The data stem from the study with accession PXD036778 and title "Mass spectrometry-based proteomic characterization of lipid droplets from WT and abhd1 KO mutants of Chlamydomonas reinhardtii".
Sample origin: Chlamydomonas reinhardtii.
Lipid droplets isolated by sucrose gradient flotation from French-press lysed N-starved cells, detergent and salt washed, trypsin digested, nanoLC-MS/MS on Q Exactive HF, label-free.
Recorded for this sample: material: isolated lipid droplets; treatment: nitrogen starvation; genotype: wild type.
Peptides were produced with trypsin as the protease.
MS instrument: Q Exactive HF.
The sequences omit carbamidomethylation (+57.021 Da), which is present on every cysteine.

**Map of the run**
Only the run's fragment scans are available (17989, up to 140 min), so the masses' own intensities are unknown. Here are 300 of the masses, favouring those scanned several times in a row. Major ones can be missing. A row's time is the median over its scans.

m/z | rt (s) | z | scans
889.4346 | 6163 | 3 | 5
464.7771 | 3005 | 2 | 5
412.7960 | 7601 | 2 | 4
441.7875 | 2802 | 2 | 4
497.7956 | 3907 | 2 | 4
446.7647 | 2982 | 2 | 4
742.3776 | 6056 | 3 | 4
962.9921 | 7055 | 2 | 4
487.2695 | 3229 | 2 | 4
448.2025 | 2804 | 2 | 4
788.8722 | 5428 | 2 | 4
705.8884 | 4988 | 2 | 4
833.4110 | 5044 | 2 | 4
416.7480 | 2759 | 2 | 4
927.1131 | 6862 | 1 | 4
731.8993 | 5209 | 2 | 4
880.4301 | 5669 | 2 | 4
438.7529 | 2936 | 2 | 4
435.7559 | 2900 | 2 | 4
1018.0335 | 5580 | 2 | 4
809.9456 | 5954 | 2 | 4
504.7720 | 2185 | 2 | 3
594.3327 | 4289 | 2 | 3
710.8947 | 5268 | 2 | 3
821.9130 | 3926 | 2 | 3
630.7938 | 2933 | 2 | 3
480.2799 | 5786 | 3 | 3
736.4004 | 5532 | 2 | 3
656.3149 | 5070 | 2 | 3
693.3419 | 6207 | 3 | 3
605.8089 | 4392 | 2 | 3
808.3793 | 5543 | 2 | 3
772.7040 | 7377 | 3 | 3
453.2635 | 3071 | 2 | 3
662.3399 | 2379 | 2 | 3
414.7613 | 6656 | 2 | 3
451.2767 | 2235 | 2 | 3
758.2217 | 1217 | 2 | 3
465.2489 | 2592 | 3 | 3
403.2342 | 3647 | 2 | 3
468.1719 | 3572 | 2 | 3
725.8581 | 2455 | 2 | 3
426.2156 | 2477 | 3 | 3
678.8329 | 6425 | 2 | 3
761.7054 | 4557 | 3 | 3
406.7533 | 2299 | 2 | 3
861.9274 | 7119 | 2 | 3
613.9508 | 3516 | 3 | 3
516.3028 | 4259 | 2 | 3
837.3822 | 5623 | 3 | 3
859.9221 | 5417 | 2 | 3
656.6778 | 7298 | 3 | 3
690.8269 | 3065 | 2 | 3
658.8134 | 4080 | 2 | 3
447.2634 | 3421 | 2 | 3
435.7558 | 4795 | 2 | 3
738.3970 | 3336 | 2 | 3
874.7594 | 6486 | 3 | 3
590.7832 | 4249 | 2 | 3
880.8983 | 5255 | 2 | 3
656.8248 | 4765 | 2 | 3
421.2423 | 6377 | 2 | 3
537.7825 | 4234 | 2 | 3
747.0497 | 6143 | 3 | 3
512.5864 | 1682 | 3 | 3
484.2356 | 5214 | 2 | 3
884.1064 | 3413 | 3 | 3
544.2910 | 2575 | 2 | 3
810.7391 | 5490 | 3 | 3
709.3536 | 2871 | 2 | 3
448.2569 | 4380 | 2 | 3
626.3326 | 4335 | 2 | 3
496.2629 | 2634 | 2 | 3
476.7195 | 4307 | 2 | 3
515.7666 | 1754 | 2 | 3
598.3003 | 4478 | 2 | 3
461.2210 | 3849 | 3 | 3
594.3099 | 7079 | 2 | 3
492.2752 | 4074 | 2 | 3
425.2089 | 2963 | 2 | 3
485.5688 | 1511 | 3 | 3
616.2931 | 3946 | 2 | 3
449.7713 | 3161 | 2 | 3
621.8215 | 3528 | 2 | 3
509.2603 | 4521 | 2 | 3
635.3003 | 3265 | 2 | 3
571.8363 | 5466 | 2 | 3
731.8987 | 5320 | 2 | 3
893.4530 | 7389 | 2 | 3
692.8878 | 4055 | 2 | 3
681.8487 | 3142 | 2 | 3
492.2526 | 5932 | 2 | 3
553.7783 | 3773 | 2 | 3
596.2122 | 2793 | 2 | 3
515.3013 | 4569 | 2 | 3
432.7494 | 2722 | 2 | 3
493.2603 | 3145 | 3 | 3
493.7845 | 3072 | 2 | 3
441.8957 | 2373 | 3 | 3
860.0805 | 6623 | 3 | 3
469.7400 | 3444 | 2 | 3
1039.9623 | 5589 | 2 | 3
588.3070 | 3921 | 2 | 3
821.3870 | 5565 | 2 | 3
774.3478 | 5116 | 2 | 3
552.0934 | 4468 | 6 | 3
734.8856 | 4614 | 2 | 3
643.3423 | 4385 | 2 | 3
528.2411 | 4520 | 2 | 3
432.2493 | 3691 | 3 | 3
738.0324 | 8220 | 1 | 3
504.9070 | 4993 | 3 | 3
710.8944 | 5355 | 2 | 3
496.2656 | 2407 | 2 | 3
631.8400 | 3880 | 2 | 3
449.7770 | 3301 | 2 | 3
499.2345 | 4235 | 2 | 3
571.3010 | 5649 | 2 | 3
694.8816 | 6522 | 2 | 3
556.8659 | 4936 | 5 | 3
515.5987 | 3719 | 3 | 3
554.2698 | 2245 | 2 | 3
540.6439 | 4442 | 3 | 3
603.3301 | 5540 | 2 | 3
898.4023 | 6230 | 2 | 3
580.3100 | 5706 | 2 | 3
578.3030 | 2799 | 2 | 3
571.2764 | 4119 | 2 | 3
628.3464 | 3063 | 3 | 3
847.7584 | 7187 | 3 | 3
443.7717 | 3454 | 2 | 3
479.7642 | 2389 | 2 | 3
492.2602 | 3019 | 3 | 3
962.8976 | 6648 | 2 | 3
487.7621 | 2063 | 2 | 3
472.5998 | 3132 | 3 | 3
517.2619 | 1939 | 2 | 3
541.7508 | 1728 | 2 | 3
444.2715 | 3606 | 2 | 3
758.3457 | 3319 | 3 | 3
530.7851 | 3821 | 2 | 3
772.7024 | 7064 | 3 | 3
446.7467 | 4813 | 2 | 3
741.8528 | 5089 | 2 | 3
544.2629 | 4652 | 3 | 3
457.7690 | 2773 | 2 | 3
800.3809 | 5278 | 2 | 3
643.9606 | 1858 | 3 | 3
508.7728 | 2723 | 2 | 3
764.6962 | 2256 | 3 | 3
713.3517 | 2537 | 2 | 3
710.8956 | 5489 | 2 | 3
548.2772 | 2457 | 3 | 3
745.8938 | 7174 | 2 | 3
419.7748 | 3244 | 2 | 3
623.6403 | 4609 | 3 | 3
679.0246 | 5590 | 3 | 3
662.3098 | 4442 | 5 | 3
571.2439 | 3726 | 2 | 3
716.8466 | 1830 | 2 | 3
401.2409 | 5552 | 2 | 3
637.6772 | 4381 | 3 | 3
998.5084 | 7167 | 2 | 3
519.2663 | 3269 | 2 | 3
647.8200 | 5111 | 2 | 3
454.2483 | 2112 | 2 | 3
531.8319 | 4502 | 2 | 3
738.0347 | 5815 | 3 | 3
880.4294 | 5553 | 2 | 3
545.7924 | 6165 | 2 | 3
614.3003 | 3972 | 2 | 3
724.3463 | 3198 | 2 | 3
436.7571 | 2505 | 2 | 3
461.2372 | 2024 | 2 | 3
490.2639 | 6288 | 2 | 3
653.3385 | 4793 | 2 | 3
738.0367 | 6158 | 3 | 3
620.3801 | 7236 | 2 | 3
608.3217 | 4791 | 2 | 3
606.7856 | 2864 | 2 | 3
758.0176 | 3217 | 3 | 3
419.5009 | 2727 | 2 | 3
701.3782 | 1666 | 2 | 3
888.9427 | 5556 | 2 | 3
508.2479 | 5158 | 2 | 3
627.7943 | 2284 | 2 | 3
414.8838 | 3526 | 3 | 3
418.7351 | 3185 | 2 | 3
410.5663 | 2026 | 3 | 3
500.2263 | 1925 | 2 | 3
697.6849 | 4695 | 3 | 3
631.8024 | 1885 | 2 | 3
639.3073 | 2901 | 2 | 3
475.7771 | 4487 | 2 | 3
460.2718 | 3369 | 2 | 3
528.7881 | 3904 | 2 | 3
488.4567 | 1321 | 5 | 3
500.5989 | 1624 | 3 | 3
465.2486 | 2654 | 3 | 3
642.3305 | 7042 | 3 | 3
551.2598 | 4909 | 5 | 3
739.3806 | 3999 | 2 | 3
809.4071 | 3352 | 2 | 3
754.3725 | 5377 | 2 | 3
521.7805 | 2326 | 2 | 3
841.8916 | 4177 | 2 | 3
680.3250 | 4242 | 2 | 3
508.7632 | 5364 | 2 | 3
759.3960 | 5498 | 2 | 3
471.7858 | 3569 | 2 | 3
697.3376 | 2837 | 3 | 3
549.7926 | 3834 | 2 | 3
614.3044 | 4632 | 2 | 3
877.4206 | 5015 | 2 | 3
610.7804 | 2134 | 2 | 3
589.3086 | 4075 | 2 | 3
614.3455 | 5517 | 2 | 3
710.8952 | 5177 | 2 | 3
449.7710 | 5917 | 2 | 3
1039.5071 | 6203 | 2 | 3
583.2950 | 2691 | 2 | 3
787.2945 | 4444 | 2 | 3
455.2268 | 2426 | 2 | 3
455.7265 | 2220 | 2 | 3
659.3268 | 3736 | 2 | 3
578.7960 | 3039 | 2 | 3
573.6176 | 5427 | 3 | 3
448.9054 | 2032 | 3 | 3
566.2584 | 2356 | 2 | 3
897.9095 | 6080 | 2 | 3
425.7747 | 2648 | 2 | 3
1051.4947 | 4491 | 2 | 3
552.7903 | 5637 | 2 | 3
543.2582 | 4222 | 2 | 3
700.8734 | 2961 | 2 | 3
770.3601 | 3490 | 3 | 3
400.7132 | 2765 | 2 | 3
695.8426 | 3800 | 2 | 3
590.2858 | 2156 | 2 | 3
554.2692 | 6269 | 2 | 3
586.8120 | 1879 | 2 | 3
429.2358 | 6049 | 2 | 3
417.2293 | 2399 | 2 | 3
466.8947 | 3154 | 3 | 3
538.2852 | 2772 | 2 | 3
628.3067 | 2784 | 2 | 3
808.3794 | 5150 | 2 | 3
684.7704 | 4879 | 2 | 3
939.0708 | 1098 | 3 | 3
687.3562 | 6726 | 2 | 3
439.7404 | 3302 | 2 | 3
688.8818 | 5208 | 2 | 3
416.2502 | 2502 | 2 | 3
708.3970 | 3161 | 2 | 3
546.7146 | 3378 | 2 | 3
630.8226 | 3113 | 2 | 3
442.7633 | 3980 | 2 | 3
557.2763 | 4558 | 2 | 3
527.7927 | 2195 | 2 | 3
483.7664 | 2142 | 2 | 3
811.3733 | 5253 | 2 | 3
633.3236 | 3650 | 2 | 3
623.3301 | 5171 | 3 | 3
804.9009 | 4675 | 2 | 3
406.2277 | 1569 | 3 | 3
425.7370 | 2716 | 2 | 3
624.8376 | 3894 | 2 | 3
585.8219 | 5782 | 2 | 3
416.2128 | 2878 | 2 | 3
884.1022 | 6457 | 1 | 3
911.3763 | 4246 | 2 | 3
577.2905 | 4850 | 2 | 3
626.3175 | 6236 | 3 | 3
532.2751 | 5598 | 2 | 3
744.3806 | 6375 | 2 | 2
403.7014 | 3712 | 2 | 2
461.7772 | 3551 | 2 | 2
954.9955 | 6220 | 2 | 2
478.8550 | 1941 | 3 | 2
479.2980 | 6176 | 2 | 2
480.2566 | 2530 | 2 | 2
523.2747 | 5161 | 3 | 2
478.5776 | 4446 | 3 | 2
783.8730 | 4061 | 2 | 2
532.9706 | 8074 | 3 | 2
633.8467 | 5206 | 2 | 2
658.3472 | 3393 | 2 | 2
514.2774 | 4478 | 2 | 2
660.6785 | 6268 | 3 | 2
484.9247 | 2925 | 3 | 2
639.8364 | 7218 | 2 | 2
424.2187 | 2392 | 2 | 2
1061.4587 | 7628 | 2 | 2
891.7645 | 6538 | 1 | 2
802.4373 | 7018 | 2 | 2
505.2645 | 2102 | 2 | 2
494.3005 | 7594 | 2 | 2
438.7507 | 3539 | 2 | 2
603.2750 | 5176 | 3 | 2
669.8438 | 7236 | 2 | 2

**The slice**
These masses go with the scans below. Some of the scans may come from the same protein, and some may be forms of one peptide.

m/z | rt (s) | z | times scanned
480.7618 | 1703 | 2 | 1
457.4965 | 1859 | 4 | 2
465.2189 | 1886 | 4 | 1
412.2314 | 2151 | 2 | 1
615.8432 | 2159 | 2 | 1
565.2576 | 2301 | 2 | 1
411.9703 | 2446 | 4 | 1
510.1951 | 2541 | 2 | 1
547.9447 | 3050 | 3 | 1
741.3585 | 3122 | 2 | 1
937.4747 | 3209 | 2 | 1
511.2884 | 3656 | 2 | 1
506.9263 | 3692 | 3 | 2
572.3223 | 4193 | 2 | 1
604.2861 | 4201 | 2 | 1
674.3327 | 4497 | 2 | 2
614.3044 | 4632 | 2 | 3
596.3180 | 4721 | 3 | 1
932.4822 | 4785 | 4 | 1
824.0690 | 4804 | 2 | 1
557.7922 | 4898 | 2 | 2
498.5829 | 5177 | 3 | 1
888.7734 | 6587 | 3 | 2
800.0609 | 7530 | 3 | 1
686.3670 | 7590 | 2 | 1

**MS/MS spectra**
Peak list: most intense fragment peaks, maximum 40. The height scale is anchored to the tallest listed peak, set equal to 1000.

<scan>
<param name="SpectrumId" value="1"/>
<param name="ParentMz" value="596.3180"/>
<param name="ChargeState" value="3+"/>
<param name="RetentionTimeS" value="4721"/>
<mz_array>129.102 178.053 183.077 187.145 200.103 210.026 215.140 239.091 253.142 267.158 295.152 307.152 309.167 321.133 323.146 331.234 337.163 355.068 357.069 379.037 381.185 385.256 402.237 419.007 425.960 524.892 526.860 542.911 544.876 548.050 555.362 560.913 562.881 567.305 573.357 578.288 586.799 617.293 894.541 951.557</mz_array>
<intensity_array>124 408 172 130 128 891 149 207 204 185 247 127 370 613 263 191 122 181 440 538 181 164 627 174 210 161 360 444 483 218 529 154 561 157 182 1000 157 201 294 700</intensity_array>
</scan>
Explained peaks: nothing assigned
First choice: unassigned

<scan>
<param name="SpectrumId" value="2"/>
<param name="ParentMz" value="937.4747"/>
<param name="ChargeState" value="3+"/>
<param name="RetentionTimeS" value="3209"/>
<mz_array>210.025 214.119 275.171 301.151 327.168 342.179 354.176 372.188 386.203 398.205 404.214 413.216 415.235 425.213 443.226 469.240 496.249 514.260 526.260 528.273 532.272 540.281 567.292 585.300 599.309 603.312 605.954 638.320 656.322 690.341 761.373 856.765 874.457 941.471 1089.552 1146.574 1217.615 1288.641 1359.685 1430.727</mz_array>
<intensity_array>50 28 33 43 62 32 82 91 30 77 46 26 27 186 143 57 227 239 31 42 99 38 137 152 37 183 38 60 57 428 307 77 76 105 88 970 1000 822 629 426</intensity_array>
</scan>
Explained peaks: nothing assigned
First choice: unidentified

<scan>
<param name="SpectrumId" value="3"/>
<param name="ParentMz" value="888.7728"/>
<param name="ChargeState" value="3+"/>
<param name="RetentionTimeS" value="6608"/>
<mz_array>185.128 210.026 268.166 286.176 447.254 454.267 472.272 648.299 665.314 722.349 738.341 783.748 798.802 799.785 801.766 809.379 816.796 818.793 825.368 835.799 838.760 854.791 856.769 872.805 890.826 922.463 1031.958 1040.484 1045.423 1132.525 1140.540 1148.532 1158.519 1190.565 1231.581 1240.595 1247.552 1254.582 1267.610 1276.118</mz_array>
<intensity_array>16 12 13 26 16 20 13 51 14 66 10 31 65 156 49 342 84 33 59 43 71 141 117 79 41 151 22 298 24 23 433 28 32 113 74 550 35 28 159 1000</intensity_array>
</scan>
Explained peaks: nothing assigned
First choice: no confident match

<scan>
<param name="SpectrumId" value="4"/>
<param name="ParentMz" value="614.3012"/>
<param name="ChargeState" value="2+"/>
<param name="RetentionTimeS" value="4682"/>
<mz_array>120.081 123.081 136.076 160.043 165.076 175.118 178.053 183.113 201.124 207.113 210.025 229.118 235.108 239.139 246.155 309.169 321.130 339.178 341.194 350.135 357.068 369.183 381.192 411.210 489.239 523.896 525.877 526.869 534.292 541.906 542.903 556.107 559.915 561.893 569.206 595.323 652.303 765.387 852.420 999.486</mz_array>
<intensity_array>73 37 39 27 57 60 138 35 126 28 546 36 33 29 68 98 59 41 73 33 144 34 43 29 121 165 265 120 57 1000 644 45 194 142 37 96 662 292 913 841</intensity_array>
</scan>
Explained peaks: imm. F = 120.08, imm. Y = 136.08, y(1) = 175.12, a(2) = 201.12, FS-CO internal = 207.11, b(2) = 229.12, FS internal = 235.11, y(2) = 246.16, y(4) = 489.24, y(5) = 652.30, y(6) = 765.39, y(7) = 852.42, y(8) = 999.49
First choice: EVFSLYNEAR
Reliability: 99%
From: Peptidyl serine alpha-galactosyltransferase (SGT1, H3JU05)

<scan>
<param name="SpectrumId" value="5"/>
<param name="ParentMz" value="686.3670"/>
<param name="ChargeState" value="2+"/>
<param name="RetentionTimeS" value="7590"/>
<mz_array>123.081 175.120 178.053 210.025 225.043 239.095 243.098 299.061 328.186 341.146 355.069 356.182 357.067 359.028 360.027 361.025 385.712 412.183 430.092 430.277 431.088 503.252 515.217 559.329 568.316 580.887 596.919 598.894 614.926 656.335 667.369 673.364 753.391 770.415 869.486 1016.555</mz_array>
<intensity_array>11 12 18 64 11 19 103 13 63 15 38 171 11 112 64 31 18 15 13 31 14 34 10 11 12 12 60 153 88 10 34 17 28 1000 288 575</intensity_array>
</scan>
Explained peaks: y(1) = 175.12, b(2) = 243.10, a(3) = 328.19, PNE internal = 341.15, b(3) = 356.18, y(7) 2+ = 385.71, PNEA internal = 412.18, y(4) = 430.28, b(4) = 503.25, y(6)-NH3 = 656.34, y(6) = 673.36, y(7)-NH3 = 753.39, y(7) = 770.42, y(8) = 869.49, y(9) = 1016.56
First choice: [+42.0106]-AEIFVPNEAALR
Reliability: 99%
From: Uncharacterized protein (CHLRE_18g749397v5, A0A2K3CNJ8)

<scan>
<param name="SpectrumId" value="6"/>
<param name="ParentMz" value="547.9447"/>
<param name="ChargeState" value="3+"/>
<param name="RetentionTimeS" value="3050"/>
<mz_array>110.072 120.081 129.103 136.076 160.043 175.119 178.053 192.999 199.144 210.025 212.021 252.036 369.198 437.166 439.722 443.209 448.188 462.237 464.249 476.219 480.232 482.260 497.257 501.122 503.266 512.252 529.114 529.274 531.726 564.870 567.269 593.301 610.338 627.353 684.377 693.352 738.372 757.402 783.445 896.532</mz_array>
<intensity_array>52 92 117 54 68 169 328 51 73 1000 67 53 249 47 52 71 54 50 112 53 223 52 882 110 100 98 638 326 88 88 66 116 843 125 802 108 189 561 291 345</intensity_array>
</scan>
Explained peaks: imm. H = 110.07, imm. F = 120.08, y(1) = 175.12, y(3) = 369.20, b(7) 2+ = 443.21, b(4)-H2O = 464.25, y(4)-NH3 = 480.23, b(4) = 482.26, y(4) = 497.26, b(5)-NH3 = 593.30, y(5) = 610.34, b(6) = 738.37, y(6) = 757.40
First choice: [-17.0265]-QLKEQQM[+15.9949]FIQGHR
Reliability: 99%
From: Translocon Sec61/SecY plug domain-containing protein (CHLRE_03g171350v5, A8IEL6)

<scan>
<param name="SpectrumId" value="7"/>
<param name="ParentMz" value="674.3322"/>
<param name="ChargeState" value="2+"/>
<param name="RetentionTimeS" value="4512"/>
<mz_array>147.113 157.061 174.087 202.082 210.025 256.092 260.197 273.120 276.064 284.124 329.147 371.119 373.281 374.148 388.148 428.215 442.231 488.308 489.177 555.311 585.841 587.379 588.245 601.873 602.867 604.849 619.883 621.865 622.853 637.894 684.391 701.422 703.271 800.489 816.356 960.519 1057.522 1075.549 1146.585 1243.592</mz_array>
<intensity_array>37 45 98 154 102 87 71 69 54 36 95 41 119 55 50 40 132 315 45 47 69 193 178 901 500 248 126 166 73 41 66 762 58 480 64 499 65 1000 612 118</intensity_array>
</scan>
Explained peaks: y(1) = 147.11, a(2) = 174.09, b(2) = 202.08, b(3)-NH3 = 256.09, y(2) = 260.20, b(3) = 273.12, DC internal = 276.06, NVD internal = 329.15, b(4)-NH3 = 371.12, y(3) = 373.28, CVN internal = 374.15, b(4) = 388.15, VNVD internal = 428.22, NVDL internal = 442.23, y(4) = 488.31, DCVN internal = 489.18, y(5) = 587.38, y(6)-NH3 = 684.39, y(6) = 701.42, y(7) = 800.49, y(8) = 960.52, y(9) = 1075.55, y(10) = 1146.59
First choice: NSADCVNVDLLK
Reliability: 99%
From: Flagellar associated protein (CHLRE_02g081050v5, A0A2K3E0J7)

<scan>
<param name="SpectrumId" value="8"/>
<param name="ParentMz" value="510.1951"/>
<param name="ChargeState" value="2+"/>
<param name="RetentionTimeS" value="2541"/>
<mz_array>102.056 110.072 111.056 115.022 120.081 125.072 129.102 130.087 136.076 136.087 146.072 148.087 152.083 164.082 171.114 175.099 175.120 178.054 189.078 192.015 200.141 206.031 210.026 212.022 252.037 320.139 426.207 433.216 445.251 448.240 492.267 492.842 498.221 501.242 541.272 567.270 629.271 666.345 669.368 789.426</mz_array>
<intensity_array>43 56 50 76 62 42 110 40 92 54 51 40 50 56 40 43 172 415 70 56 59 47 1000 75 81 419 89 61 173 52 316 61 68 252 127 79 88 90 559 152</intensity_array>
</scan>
Explained peaks: nothing assigned
First choice: no reliable match

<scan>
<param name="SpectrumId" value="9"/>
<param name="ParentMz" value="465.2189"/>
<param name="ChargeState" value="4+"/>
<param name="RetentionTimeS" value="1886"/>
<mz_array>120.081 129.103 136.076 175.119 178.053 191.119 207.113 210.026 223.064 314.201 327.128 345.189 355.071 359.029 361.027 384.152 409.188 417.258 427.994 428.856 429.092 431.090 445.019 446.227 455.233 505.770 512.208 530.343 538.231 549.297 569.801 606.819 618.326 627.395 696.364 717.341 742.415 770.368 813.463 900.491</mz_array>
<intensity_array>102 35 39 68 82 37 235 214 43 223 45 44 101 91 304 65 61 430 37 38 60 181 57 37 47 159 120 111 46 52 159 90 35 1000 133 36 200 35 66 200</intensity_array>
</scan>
Explained peaks: imm. F = 120.08, y(1) = 175.12, a(2) = 191.12, y(3)-CH4SO = 345.19, y(3) = 409.19, y(4) = 538.23
First choice: AFFTDKRENNPEM[+15.9949]SR
Reliability: 60%
From: Uncharacterized protein (CHLRE_07g349200v5, A0A2K3DL49), if the peptide is right
Likely co-fragmented peptide: SFQQSADPIGGKR (3+, m/z 464.24): y(4) = 417.26, y(5) = 530.34, y(6) = 627.40, y(7) = 742.42, y(8) = 813.46, y(9) = 900.49

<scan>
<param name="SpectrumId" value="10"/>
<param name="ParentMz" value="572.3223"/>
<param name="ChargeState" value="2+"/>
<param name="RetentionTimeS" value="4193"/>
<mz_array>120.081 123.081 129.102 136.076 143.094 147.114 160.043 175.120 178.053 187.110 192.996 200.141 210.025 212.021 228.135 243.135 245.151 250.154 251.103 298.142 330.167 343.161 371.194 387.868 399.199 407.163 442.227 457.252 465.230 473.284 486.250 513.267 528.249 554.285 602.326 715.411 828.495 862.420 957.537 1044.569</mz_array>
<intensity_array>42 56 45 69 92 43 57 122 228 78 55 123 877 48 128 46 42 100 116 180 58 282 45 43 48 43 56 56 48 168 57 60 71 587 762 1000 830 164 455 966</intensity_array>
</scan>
Explained peaks: y(1) = 175.12, b(2) = 187.11, QV-CO internal = 200.14, QV internal = 228.14, EL internal = 243.14, b(3)-H2O = 298.14, SEL internal = 330.17, LEQ internal = 371.19, y(4) = 473.28, y(5) = 602.33, y(6) = 715.41, y(7) = 828.50, y(8) = 957.54, y(9) = 1044.57
First choice: VSELLEQVAR
Reliability: 99%
From: ABC transporter domain-containing protein (CHLRE_15g637761v5, A0A2K3CWL4)

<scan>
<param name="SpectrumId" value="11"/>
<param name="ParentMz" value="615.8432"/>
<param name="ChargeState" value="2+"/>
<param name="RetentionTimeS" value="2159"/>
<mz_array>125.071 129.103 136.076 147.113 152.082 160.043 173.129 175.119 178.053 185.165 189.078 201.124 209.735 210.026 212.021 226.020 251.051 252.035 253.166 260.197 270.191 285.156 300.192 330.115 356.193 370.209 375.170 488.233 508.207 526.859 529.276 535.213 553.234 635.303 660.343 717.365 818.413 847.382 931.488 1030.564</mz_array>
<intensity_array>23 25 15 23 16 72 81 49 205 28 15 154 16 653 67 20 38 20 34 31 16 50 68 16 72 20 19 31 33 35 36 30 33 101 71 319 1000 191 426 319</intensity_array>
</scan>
Explained peaks: a(2) = 173.13, y(1) = 175.12, b(2) = 201.12, QGV internal = 285.16, b(3) = 300.19, y(7) = 660.34, y(8) = 717.37, y(9) = 818.41, y(11) = 1030.56
First choice: TVVITGGSQGVGR
Reliability: 99%
From: Uncharacterized protein (CHLRE_14g610501v5, A0A2K3CX72)

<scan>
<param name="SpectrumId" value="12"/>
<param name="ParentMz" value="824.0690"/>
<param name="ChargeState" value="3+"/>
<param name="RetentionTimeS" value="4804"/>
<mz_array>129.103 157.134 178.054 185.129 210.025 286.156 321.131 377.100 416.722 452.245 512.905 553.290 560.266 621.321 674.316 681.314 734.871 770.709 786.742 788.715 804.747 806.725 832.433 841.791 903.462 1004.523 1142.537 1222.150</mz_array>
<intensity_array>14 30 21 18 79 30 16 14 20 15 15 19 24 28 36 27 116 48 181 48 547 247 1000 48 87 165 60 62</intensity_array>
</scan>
Explained peaks: a(2) = 157.13, b(2) = 185.13, VW internal = 286.16, y(7) 2+ = 416.72, y(8) 2+ = 452.25, y(10) 2+ = 553.29, b(12)-H2O 2+ = 674.32, y(7) = 832.43, y(8) = 903.46, y(9) = 1004.52
First choice: ALETYVKTDCPSTTAPSSTVWR
Reliability: 60%
From: Uncharacterized protein (CHLRE_01g010400v5, A8HP72), if the peptide is right

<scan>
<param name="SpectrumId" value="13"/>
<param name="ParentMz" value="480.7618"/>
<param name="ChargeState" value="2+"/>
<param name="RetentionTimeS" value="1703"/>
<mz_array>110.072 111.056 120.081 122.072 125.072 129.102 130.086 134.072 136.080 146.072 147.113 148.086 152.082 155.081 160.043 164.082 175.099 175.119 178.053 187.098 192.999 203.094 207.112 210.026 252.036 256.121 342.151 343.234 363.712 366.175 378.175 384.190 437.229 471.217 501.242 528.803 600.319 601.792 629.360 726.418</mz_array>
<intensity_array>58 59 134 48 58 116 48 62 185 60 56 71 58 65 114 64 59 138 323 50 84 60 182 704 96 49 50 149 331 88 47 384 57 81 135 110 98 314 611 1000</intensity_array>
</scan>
Explained peaks: imm. F = 120.08, y(1)-H2O = 129.10, y(1)-NH3 = 130.09, y(1) = 147.11, a(2) = 207.11, y(3) = 343.23, y(7) 2+ = 363.71, PGTQ internal = 384.19, y(6) = 629.36, y(7) = 726.42
First choice: FSPGTQPVK
Reliability: 70%
From: Uncharacterized protein (CHLRE_12g484700v5, A8JHV4), if the peptide is right

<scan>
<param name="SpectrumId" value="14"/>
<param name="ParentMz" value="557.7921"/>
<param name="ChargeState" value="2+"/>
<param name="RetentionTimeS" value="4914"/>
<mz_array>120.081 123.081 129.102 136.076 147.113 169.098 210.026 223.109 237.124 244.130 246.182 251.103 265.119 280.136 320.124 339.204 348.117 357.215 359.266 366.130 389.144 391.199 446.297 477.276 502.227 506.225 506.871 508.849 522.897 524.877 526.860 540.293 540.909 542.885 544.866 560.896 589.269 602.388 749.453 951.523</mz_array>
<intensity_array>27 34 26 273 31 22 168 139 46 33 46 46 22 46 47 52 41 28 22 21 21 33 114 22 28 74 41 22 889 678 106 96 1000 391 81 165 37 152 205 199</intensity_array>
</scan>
Explained peaks: imm. F = 120.08, y(1)-H2O = 129.10, imm. Y = 136.08, y(1) = 147.11, a(2) = 223.11, GVS internal = 244.13, y(2) = 246.18, b(2) = 251.10, DFG internal = 320.12, b(3)-H2O = 348.12, GVSI internal = 357.22, y(3) = 359.27, b(3) = 366.13, FGVS internal = 391.20, y(4) = 446.30, y(6) = 602.39, y(7) = 749.45, y(9) = 951.52
First choice: YSDFGVSIVK
Reliability: 99%
From: Uncharacterized protein (CHLRE_12g551350v5, A0A2K3D657)

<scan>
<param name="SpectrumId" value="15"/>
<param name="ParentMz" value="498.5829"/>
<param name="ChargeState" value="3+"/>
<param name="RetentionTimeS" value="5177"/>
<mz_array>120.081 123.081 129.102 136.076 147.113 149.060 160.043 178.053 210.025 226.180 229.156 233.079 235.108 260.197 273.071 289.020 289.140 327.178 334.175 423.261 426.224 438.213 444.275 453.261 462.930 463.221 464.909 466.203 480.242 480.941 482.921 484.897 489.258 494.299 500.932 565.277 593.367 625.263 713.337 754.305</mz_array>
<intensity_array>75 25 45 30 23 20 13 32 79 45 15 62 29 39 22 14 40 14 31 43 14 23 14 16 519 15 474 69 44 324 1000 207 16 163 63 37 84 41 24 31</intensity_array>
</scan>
Explained peaks: imm. F = 120.08, y(1)-H2O = 129.10, imm. Y = 136.08, y(1) = 147.11, y(2) = 260.20, y(3) = 423.26, y(4) = 494.30, y(5) = 593.37, b(5) = 625.26, b(6) = 754.31
First choice: FKSM[+15.9949]DEFVAYLK
Reliability: 90%
From: Uncharacterized protein (CHLRE_01g010400v5, A8HP72)

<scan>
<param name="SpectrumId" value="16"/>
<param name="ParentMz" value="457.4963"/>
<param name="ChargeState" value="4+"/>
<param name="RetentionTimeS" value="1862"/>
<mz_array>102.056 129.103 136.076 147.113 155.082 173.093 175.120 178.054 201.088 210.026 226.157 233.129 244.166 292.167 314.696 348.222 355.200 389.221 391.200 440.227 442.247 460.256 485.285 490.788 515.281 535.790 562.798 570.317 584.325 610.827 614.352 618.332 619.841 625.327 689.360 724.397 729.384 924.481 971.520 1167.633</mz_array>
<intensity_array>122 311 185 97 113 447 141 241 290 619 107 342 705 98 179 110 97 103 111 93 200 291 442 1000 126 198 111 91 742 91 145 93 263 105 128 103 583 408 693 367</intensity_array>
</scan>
Explained peaks: imm. E = 102.06, y(1)-H2O = 129.10, imm. Y = 136.08, y(1) = 147.11, a(2) = 173.09, b(2) = 201.09, y(2)-H2O = 226.16, y(2) = 244.17, YK internal = 292.17, y(3)-H2O = 355.20, PYK internal = 389.22, PYKA internal = 460.26, y(5) = 515.28, y(11) 2+ = 535.79, y(12) 2+ = 584.33, y(6) = 614.35, y(13) 2+ = 619.84, y(7) = 729.38, y(10) = 971.52, y(12) = 1167.63
First choice: AEPYKAPVGGKDVAAEPK
Reliability: 99%
From: Protein kinase domain-containing protein (CHLRE_09g393650v5, A0A2K3DDD0)

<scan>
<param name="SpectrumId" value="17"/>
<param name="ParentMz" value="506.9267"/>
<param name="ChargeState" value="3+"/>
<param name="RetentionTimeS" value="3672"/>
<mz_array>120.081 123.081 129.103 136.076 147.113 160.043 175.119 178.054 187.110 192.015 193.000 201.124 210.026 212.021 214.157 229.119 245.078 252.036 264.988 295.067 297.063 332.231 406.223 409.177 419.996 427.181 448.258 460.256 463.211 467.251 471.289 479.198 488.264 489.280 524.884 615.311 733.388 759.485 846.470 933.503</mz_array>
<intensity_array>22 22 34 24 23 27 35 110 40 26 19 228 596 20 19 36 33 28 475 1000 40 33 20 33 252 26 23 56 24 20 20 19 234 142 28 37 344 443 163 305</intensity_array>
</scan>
Explained peaks: y(1)-H2O = 129.10, y(1) = 147.11, a(2) = 201.12, b(2) = 229.12, y(3) = 332.23, y(9) 2+ = 467.25, y(6)-NH3 = 615.31, y(7) = 733.39, y(8) = 846.47, y(9) = 933.50
First choice: DLEDLSLTQGDGKK
Reliability: 90%
From: Peptidyl serine alpha-galactosyltransferase (SGT1, H3JU05)

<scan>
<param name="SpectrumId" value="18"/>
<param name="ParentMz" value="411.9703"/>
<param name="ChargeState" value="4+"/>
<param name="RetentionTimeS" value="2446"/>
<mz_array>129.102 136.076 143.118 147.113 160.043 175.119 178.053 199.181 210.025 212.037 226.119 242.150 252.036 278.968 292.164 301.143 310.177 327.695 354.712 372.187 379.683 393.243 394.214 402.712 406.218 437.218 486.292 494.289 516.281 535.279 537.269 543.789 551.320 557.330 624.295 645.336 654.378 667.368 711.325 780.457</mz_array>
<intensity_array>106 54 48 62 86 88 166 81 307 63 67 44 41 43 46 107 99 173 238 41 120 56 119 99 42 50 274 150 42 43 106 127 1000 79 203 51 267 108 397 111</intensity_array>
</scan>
Explained peaks: y(1)-H2O = 129.10, imm. Y = 136.08, y(1) = 147.11, a(2) = 199.18, y(9)-NH3 2+ = 543.79, y(11) 2+ = 645.34, y(5) = 667.37, y(6) = 780.46
First choice: LLEGEDAHLTQYKK
Reliability: 65%
From: Keratin, type I cytoskeletal 17 (KRT17, Q04695, Homo sapiens) (or a close relative), a common contaminant, if the peptide is right

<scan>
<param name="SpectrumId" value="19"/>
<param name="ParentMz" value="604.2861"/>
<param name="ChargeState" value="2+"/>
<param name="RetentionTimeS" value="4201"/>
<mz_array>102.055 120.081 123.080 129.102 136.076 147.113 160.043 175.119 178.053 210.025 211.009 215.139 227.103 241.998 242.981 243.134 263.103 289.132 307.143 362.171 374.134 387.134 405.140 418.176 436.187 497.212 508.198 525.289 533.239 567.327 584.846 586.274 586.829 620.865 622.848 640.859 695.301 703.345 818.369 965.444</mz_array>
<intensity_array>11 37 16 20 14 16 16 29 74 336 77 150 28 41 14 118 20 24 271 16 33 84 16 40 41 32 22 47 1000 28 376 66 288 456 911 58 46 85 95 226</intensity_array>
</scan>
Explained peaks: imm. E = 102.06, imm. F = 120.08, y(1)-H2O = 129.10, y(1) = 147.11, a(2) = 215.14, PE internal = 227.10, b(2) = 243.13, FD internal = 263.10, y(2)-H2O = 289.13, y(2) = 307.14, FDV internal = 362.17, PEC internal = 387.13, y(3)-H2O = 418.18, y(3) = 436.19, y(4) = 533.24, y(6) = 703.35, y(7) = 818.37, y(8) = 965.44
First choice: LEFDVAPECK
Reliability: 99%
From: Pherophorin-C3 protein (CHLRE_06g278162v5, Q3HTK4)

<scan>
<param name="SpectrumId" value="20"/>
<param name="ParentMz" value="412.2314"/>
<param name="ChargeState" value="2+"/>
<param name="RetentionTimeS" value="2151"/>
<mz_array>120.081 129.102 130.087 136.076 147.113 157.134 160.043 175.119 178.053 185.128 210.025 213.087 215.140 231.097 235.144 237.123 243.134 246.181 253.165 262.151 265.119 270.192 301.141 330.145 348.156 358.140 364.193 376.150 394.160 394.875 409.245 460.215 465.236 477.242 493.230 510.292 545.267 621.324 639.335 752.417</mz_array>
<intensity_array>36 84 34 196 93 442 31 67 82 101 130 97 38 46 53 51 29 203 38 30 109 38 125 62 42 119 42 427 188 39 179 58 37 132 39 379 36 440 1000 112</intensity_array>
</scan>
Explained peaks: y(1)-H2O = 129.10, y(1)-NH3 = 130.09, imm. Y = 136.08, y(1) = 147.11, a(2) = 157.13, b(2) = 185.13, ET-H2O internal = 213.09, LE-CO internal = 215.14, ET internal = 231.10, TY-CO internal = 237.12, LE internal = 243.13, y(2) = 246.18, TY internal = 265.12, ETY-H2O internal = 376.15, ETY internal = 394.16, y(3) = 409.25, ETYV internal = 493.23, y(4) = 510.29, y(5)-H2O = 621.32, y(5) = 639.34, y(6) = 752.42
First choice: ALETYVK
Reliability: 99%
From: Uncharacterized protein (CHLRE_01g010400v5, A8HP72)

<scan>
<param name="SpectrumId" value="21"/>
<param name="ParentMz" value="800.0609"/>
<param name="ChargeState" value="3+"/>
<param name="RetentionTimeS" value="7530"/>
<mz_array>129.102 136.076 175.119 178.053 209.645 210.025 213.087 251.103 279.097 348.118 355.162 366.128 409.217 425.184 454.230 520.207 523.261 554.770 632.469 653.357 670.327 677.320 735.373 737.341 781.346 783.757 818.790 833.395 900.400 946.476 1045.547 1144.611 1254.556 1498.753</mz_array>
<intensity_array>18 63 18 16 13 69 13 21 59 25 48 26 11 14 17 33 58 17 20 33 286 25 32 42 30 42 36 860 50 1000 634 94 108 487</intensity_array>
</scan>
Explained peaks: imm. Y = 136.08, y(1) = 175.12, a(2) = 251.10, b(2) = 279.10, b(3)-H2O = 348.12, PEQ internal = 355.16, b(3) = 366.13, y(3) = 409.22, YFN internal = 425.18, PEQV internal = 454.23, b(5)-H2O = 520.21, y(4) = 523.26, y(5) = 670.33, b(12) 2+ = 677.32, y(6) = 833.40, b(8) = 900.40, y(7) = 946.48, y(8) = 1045.55, y(9) = 1144.61, b(11) = 1254.56, y(12) = 1498.75
First choice: YDSATYKAPEQVVLYFNAYR
Reliability: 99%
From: Flagellar associated protein (CHLRE_02g081050v5, A0A2K3E0J7)

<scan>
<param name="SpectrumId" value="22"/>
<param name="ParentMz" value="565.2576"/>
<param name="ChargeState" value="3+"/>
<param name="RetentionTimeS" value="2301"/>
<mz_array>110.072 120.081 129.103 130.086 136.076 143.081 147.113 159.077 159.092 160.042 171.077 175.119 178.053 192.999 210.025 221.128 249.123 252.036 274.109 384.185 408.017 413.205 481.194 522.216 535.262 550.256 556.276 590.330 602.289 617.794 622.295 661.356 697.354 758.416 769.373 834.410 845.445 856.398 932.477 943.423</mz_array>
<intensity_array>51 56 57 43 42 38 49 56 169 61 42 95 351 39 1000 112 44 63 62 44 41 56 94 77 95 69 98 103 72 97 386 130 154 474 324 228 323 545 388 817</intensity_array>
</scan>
Explained peaks: imm. H = 110.07, imm. F = 120.08, y(1)-H2O = 129.10, y(1)-NH3 = 130.09, y(1) = 147.11, b(2) = 159.08, y(12) 2+ = 617.79, y(6) = 697.35, y(7) = 834.41
First choice: TGDWNGTGAHTNFSTK
Reliability: 90%
From: Glutamine synthetase, chloroplastic (GLN2, Q42689)

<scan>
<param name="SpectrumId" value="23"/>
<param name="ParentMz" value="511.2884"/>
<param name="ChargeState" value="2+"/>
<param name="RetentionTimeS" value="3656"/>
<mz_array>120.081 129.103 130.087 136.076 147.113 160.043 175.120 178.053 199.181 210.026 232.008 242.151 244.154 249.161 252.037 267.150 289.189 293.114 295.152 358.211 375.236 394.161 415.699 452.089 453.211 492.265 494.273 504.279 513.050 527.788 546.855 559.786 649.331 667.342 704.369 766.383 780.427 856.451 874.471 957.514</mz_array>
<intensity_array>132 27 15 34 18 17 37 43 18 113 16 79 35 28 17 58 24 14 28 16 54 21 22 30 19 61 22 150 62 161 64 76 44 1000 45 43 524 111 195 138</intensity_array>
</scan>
Explained peaks: imm. Y = 136.08, y(1) = 175.12, b(3) = 242.15, YE internal = 293.11, y(3)-NH3 = 358.21, y(3) = 375.24, YET internal = 394.16, y(4) = 504.28, y(5)-H2O = 649.33, y(5) = 667.34, y(6) = 780.43
First choice: AGLIYETVR
Reliability: 99%
From: Hydroxyproline-rich cell wall protein (CHLRE_16g693500v5, A0A2K3CSG2)

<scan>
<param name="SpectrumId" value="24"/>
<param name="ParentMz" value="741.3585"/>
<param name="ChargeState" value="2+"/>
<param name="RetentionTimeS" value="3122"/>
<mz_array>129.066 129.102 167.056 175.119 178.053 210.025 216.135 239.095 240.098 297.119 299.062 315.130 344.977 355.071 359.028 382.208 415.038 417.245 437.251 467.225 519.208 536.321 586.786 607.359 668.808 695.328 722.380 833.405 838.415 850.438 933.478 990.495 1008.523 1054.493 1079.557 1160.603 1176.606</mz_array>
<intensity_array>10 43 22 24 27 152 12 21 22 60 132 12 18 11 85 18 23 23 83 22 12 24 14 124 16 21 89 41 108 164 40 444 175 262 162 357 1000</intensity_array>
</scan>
Explained peaks: y(1) = 175.12, b(2)-H2O = 240.10, b(3)-H2O = 297.12, b(3) = 315.13, y(3) = 437.25, b(5)-H2O = 467.23, y(4) = 536.32, y(5) = 607.36, y(6) = 722.38, y(7)-NH3 = 833.41, y(7) = 850.44, y(8)-CH4SO = 933.48, y(9)-CH4SO = 990.50, y(9) = 1054.49, y(11)-CH4SO = 1160.60
First choice: EQGLGM[+15.9949]QDAVYVR
Reliability: 99%
From: Uncharacterized protein (CHLRE_12g551350v5, A0A2K3D657)

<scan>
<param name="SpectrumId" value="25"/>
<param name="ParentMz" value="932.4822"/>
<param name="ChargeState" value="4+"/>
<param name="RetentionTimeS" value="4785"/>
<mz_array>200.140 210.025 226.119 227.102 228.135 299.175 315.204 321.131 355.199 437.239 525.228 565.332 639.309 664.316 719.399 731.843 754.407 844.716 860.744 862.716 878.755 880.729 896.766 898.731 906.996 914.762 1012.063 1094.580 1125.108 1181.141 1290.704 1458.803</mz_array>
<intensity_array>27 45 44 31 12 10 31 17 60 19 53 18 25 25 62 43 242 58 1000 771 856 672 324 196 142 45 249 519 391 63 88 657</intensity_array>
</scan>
Explained peaks: a(2) = 200.14, b(2) = 228.14, b(3) = 299.18, y(3) = 315.20, PEK internal = 355.20, PEPL internal = 437.24, PLPEK internal = 565.33, y(7) = 754.41, y(18) 2+ = 907.00, y(20) 2+ = 1012.06, y(11) = 1094.58, y(22) 2+ = 1125.11, y(13) = 1290.70, y(15) = 1458.80
First choice: QVASEM[+15.9949]KTAFGSPQPEPLPEKPAPVPAATPEVNPAK
Reliability: 90%
From: Reticulon-like protein (CHLRE_16g689087v5, A8JAH1)

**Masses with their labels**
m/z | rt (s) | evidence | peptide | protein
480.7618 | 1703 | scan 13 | FSPGTQPVK (uncertain) | Uncharacterized protein (A8JHV4), if the peptide is right
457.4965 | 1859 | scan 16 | AEPYKAPVGGKDVAAEPK | Protein kinase domain-containing protein (A0A2K3DDD0)
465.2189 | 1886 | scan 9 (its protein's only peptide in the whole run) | AFFTDKRENNPEM[+15.9949]SR (uncertain) | Uncharacterized protein (A0A2K3DL49), if the peptide is right (rests on one peptide)
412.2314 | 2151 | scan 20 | ALETYVK | Uncharacterized protein (A8HP72)
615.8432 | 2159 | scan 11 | TVVITGGSQGVGR | Uncharacterized protein (A0A2K3CX72)
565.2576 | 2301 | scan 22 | TGDWNGTGAHTNFSTK | GLN2
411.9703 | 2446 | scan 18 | LLEGEDAHLTQYKK (uncertain) | KRT17 of Homo sapiens (or a close relative), a contaminant, if the peptide is right
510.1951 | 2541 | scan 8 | unknown | -
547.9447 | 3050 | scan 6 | [-17.0265]-QLKEQQM[+15.9949]FIQGHR | Translocon Sec61/SecY plug domain-containing protein (A8IEL6)
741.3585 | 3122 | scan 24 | EQGLGM[+15.9949]QDAVYVR | Uncharacterized protein (A0A2K3D657)
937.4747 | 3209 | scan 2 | unknown | -
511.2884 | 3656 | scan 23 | AGLIYETVR | Hydroxyproline-rich cell wall protein (A0A2K3CSG2)
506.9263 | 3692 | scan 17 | DLEDLSLTQGDGKK | SGT1
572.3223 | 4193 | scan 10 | VSELLEQVAR | ABC transporter domain-containing protein (A0A2K3CWL4)
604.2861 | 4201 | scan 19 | LEFDVAPECK | Pherophorin-C3 protein (Q3HTK4)
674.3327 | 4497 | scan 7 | NSADCVNVDLLK | Flagellar associated protein (A0A2K3E0J7)
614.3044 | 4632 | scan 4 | EVFSLYNEAR | SGT1
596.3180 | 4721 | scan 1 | unknown | -
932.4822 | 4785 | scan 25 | QVASEM[+15.9949]KTAFGSPQPEPLPEKPAPVPAATPEVNPAK | Reticulon-like protein (A8JAH1)
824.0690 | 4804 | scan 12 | ALETYVKTDCPSTTAPSSTVWR (uncertain) | Uncharacterized protein (A8HP72), if the peptide is right
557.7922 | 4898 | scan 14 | YSDFGVSIVK | Uncharacterized protein (A0A2K3D657)
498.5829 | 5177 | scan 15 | FKSM[+15.9949]DEFVAYLK | Uncharacterized protein (A8HP72)
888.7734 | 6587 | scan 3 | unknown | -
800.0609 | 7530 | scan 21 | YDSATYKAPEQVVLYFNAYR | Flagellar associated protein (A0A2K3E0J7)
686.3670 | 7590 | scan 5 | [+42.0106]-AEIFVPNEAALR | Uncharacterized protein (A0A2K3CNJ8)

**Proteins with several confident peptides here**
- Scans 4 and 17: 2 peptides of Peptidyl serine alpha-galactosyltransferase (SGT1, H3JU05). These scans cover residues 394-403 and 676-689 of its 748 residues.
- Scans 7 and 21: 2 peptides of Flagellar associated protein (CHLRE_02g081050v5, A0A2K3E0J7). These scans cover residues 25-36 and 262-281 of its 529 residues.
- Scans 14 and 24: 2 peptides of Uncharacterized protein (CHLRE_12g551350v5, A0A2K3D657). These scans cover residues 42-51 and 390-402 of its 1127 residues.
- Scans 15 and 20: 2 peptides of Uncharacterized protein (CHLRE_01g010400v5, A8HP72). These scans cover residues 67-73 and 144-155 of its 187 residues. Scan 12 may belong here too.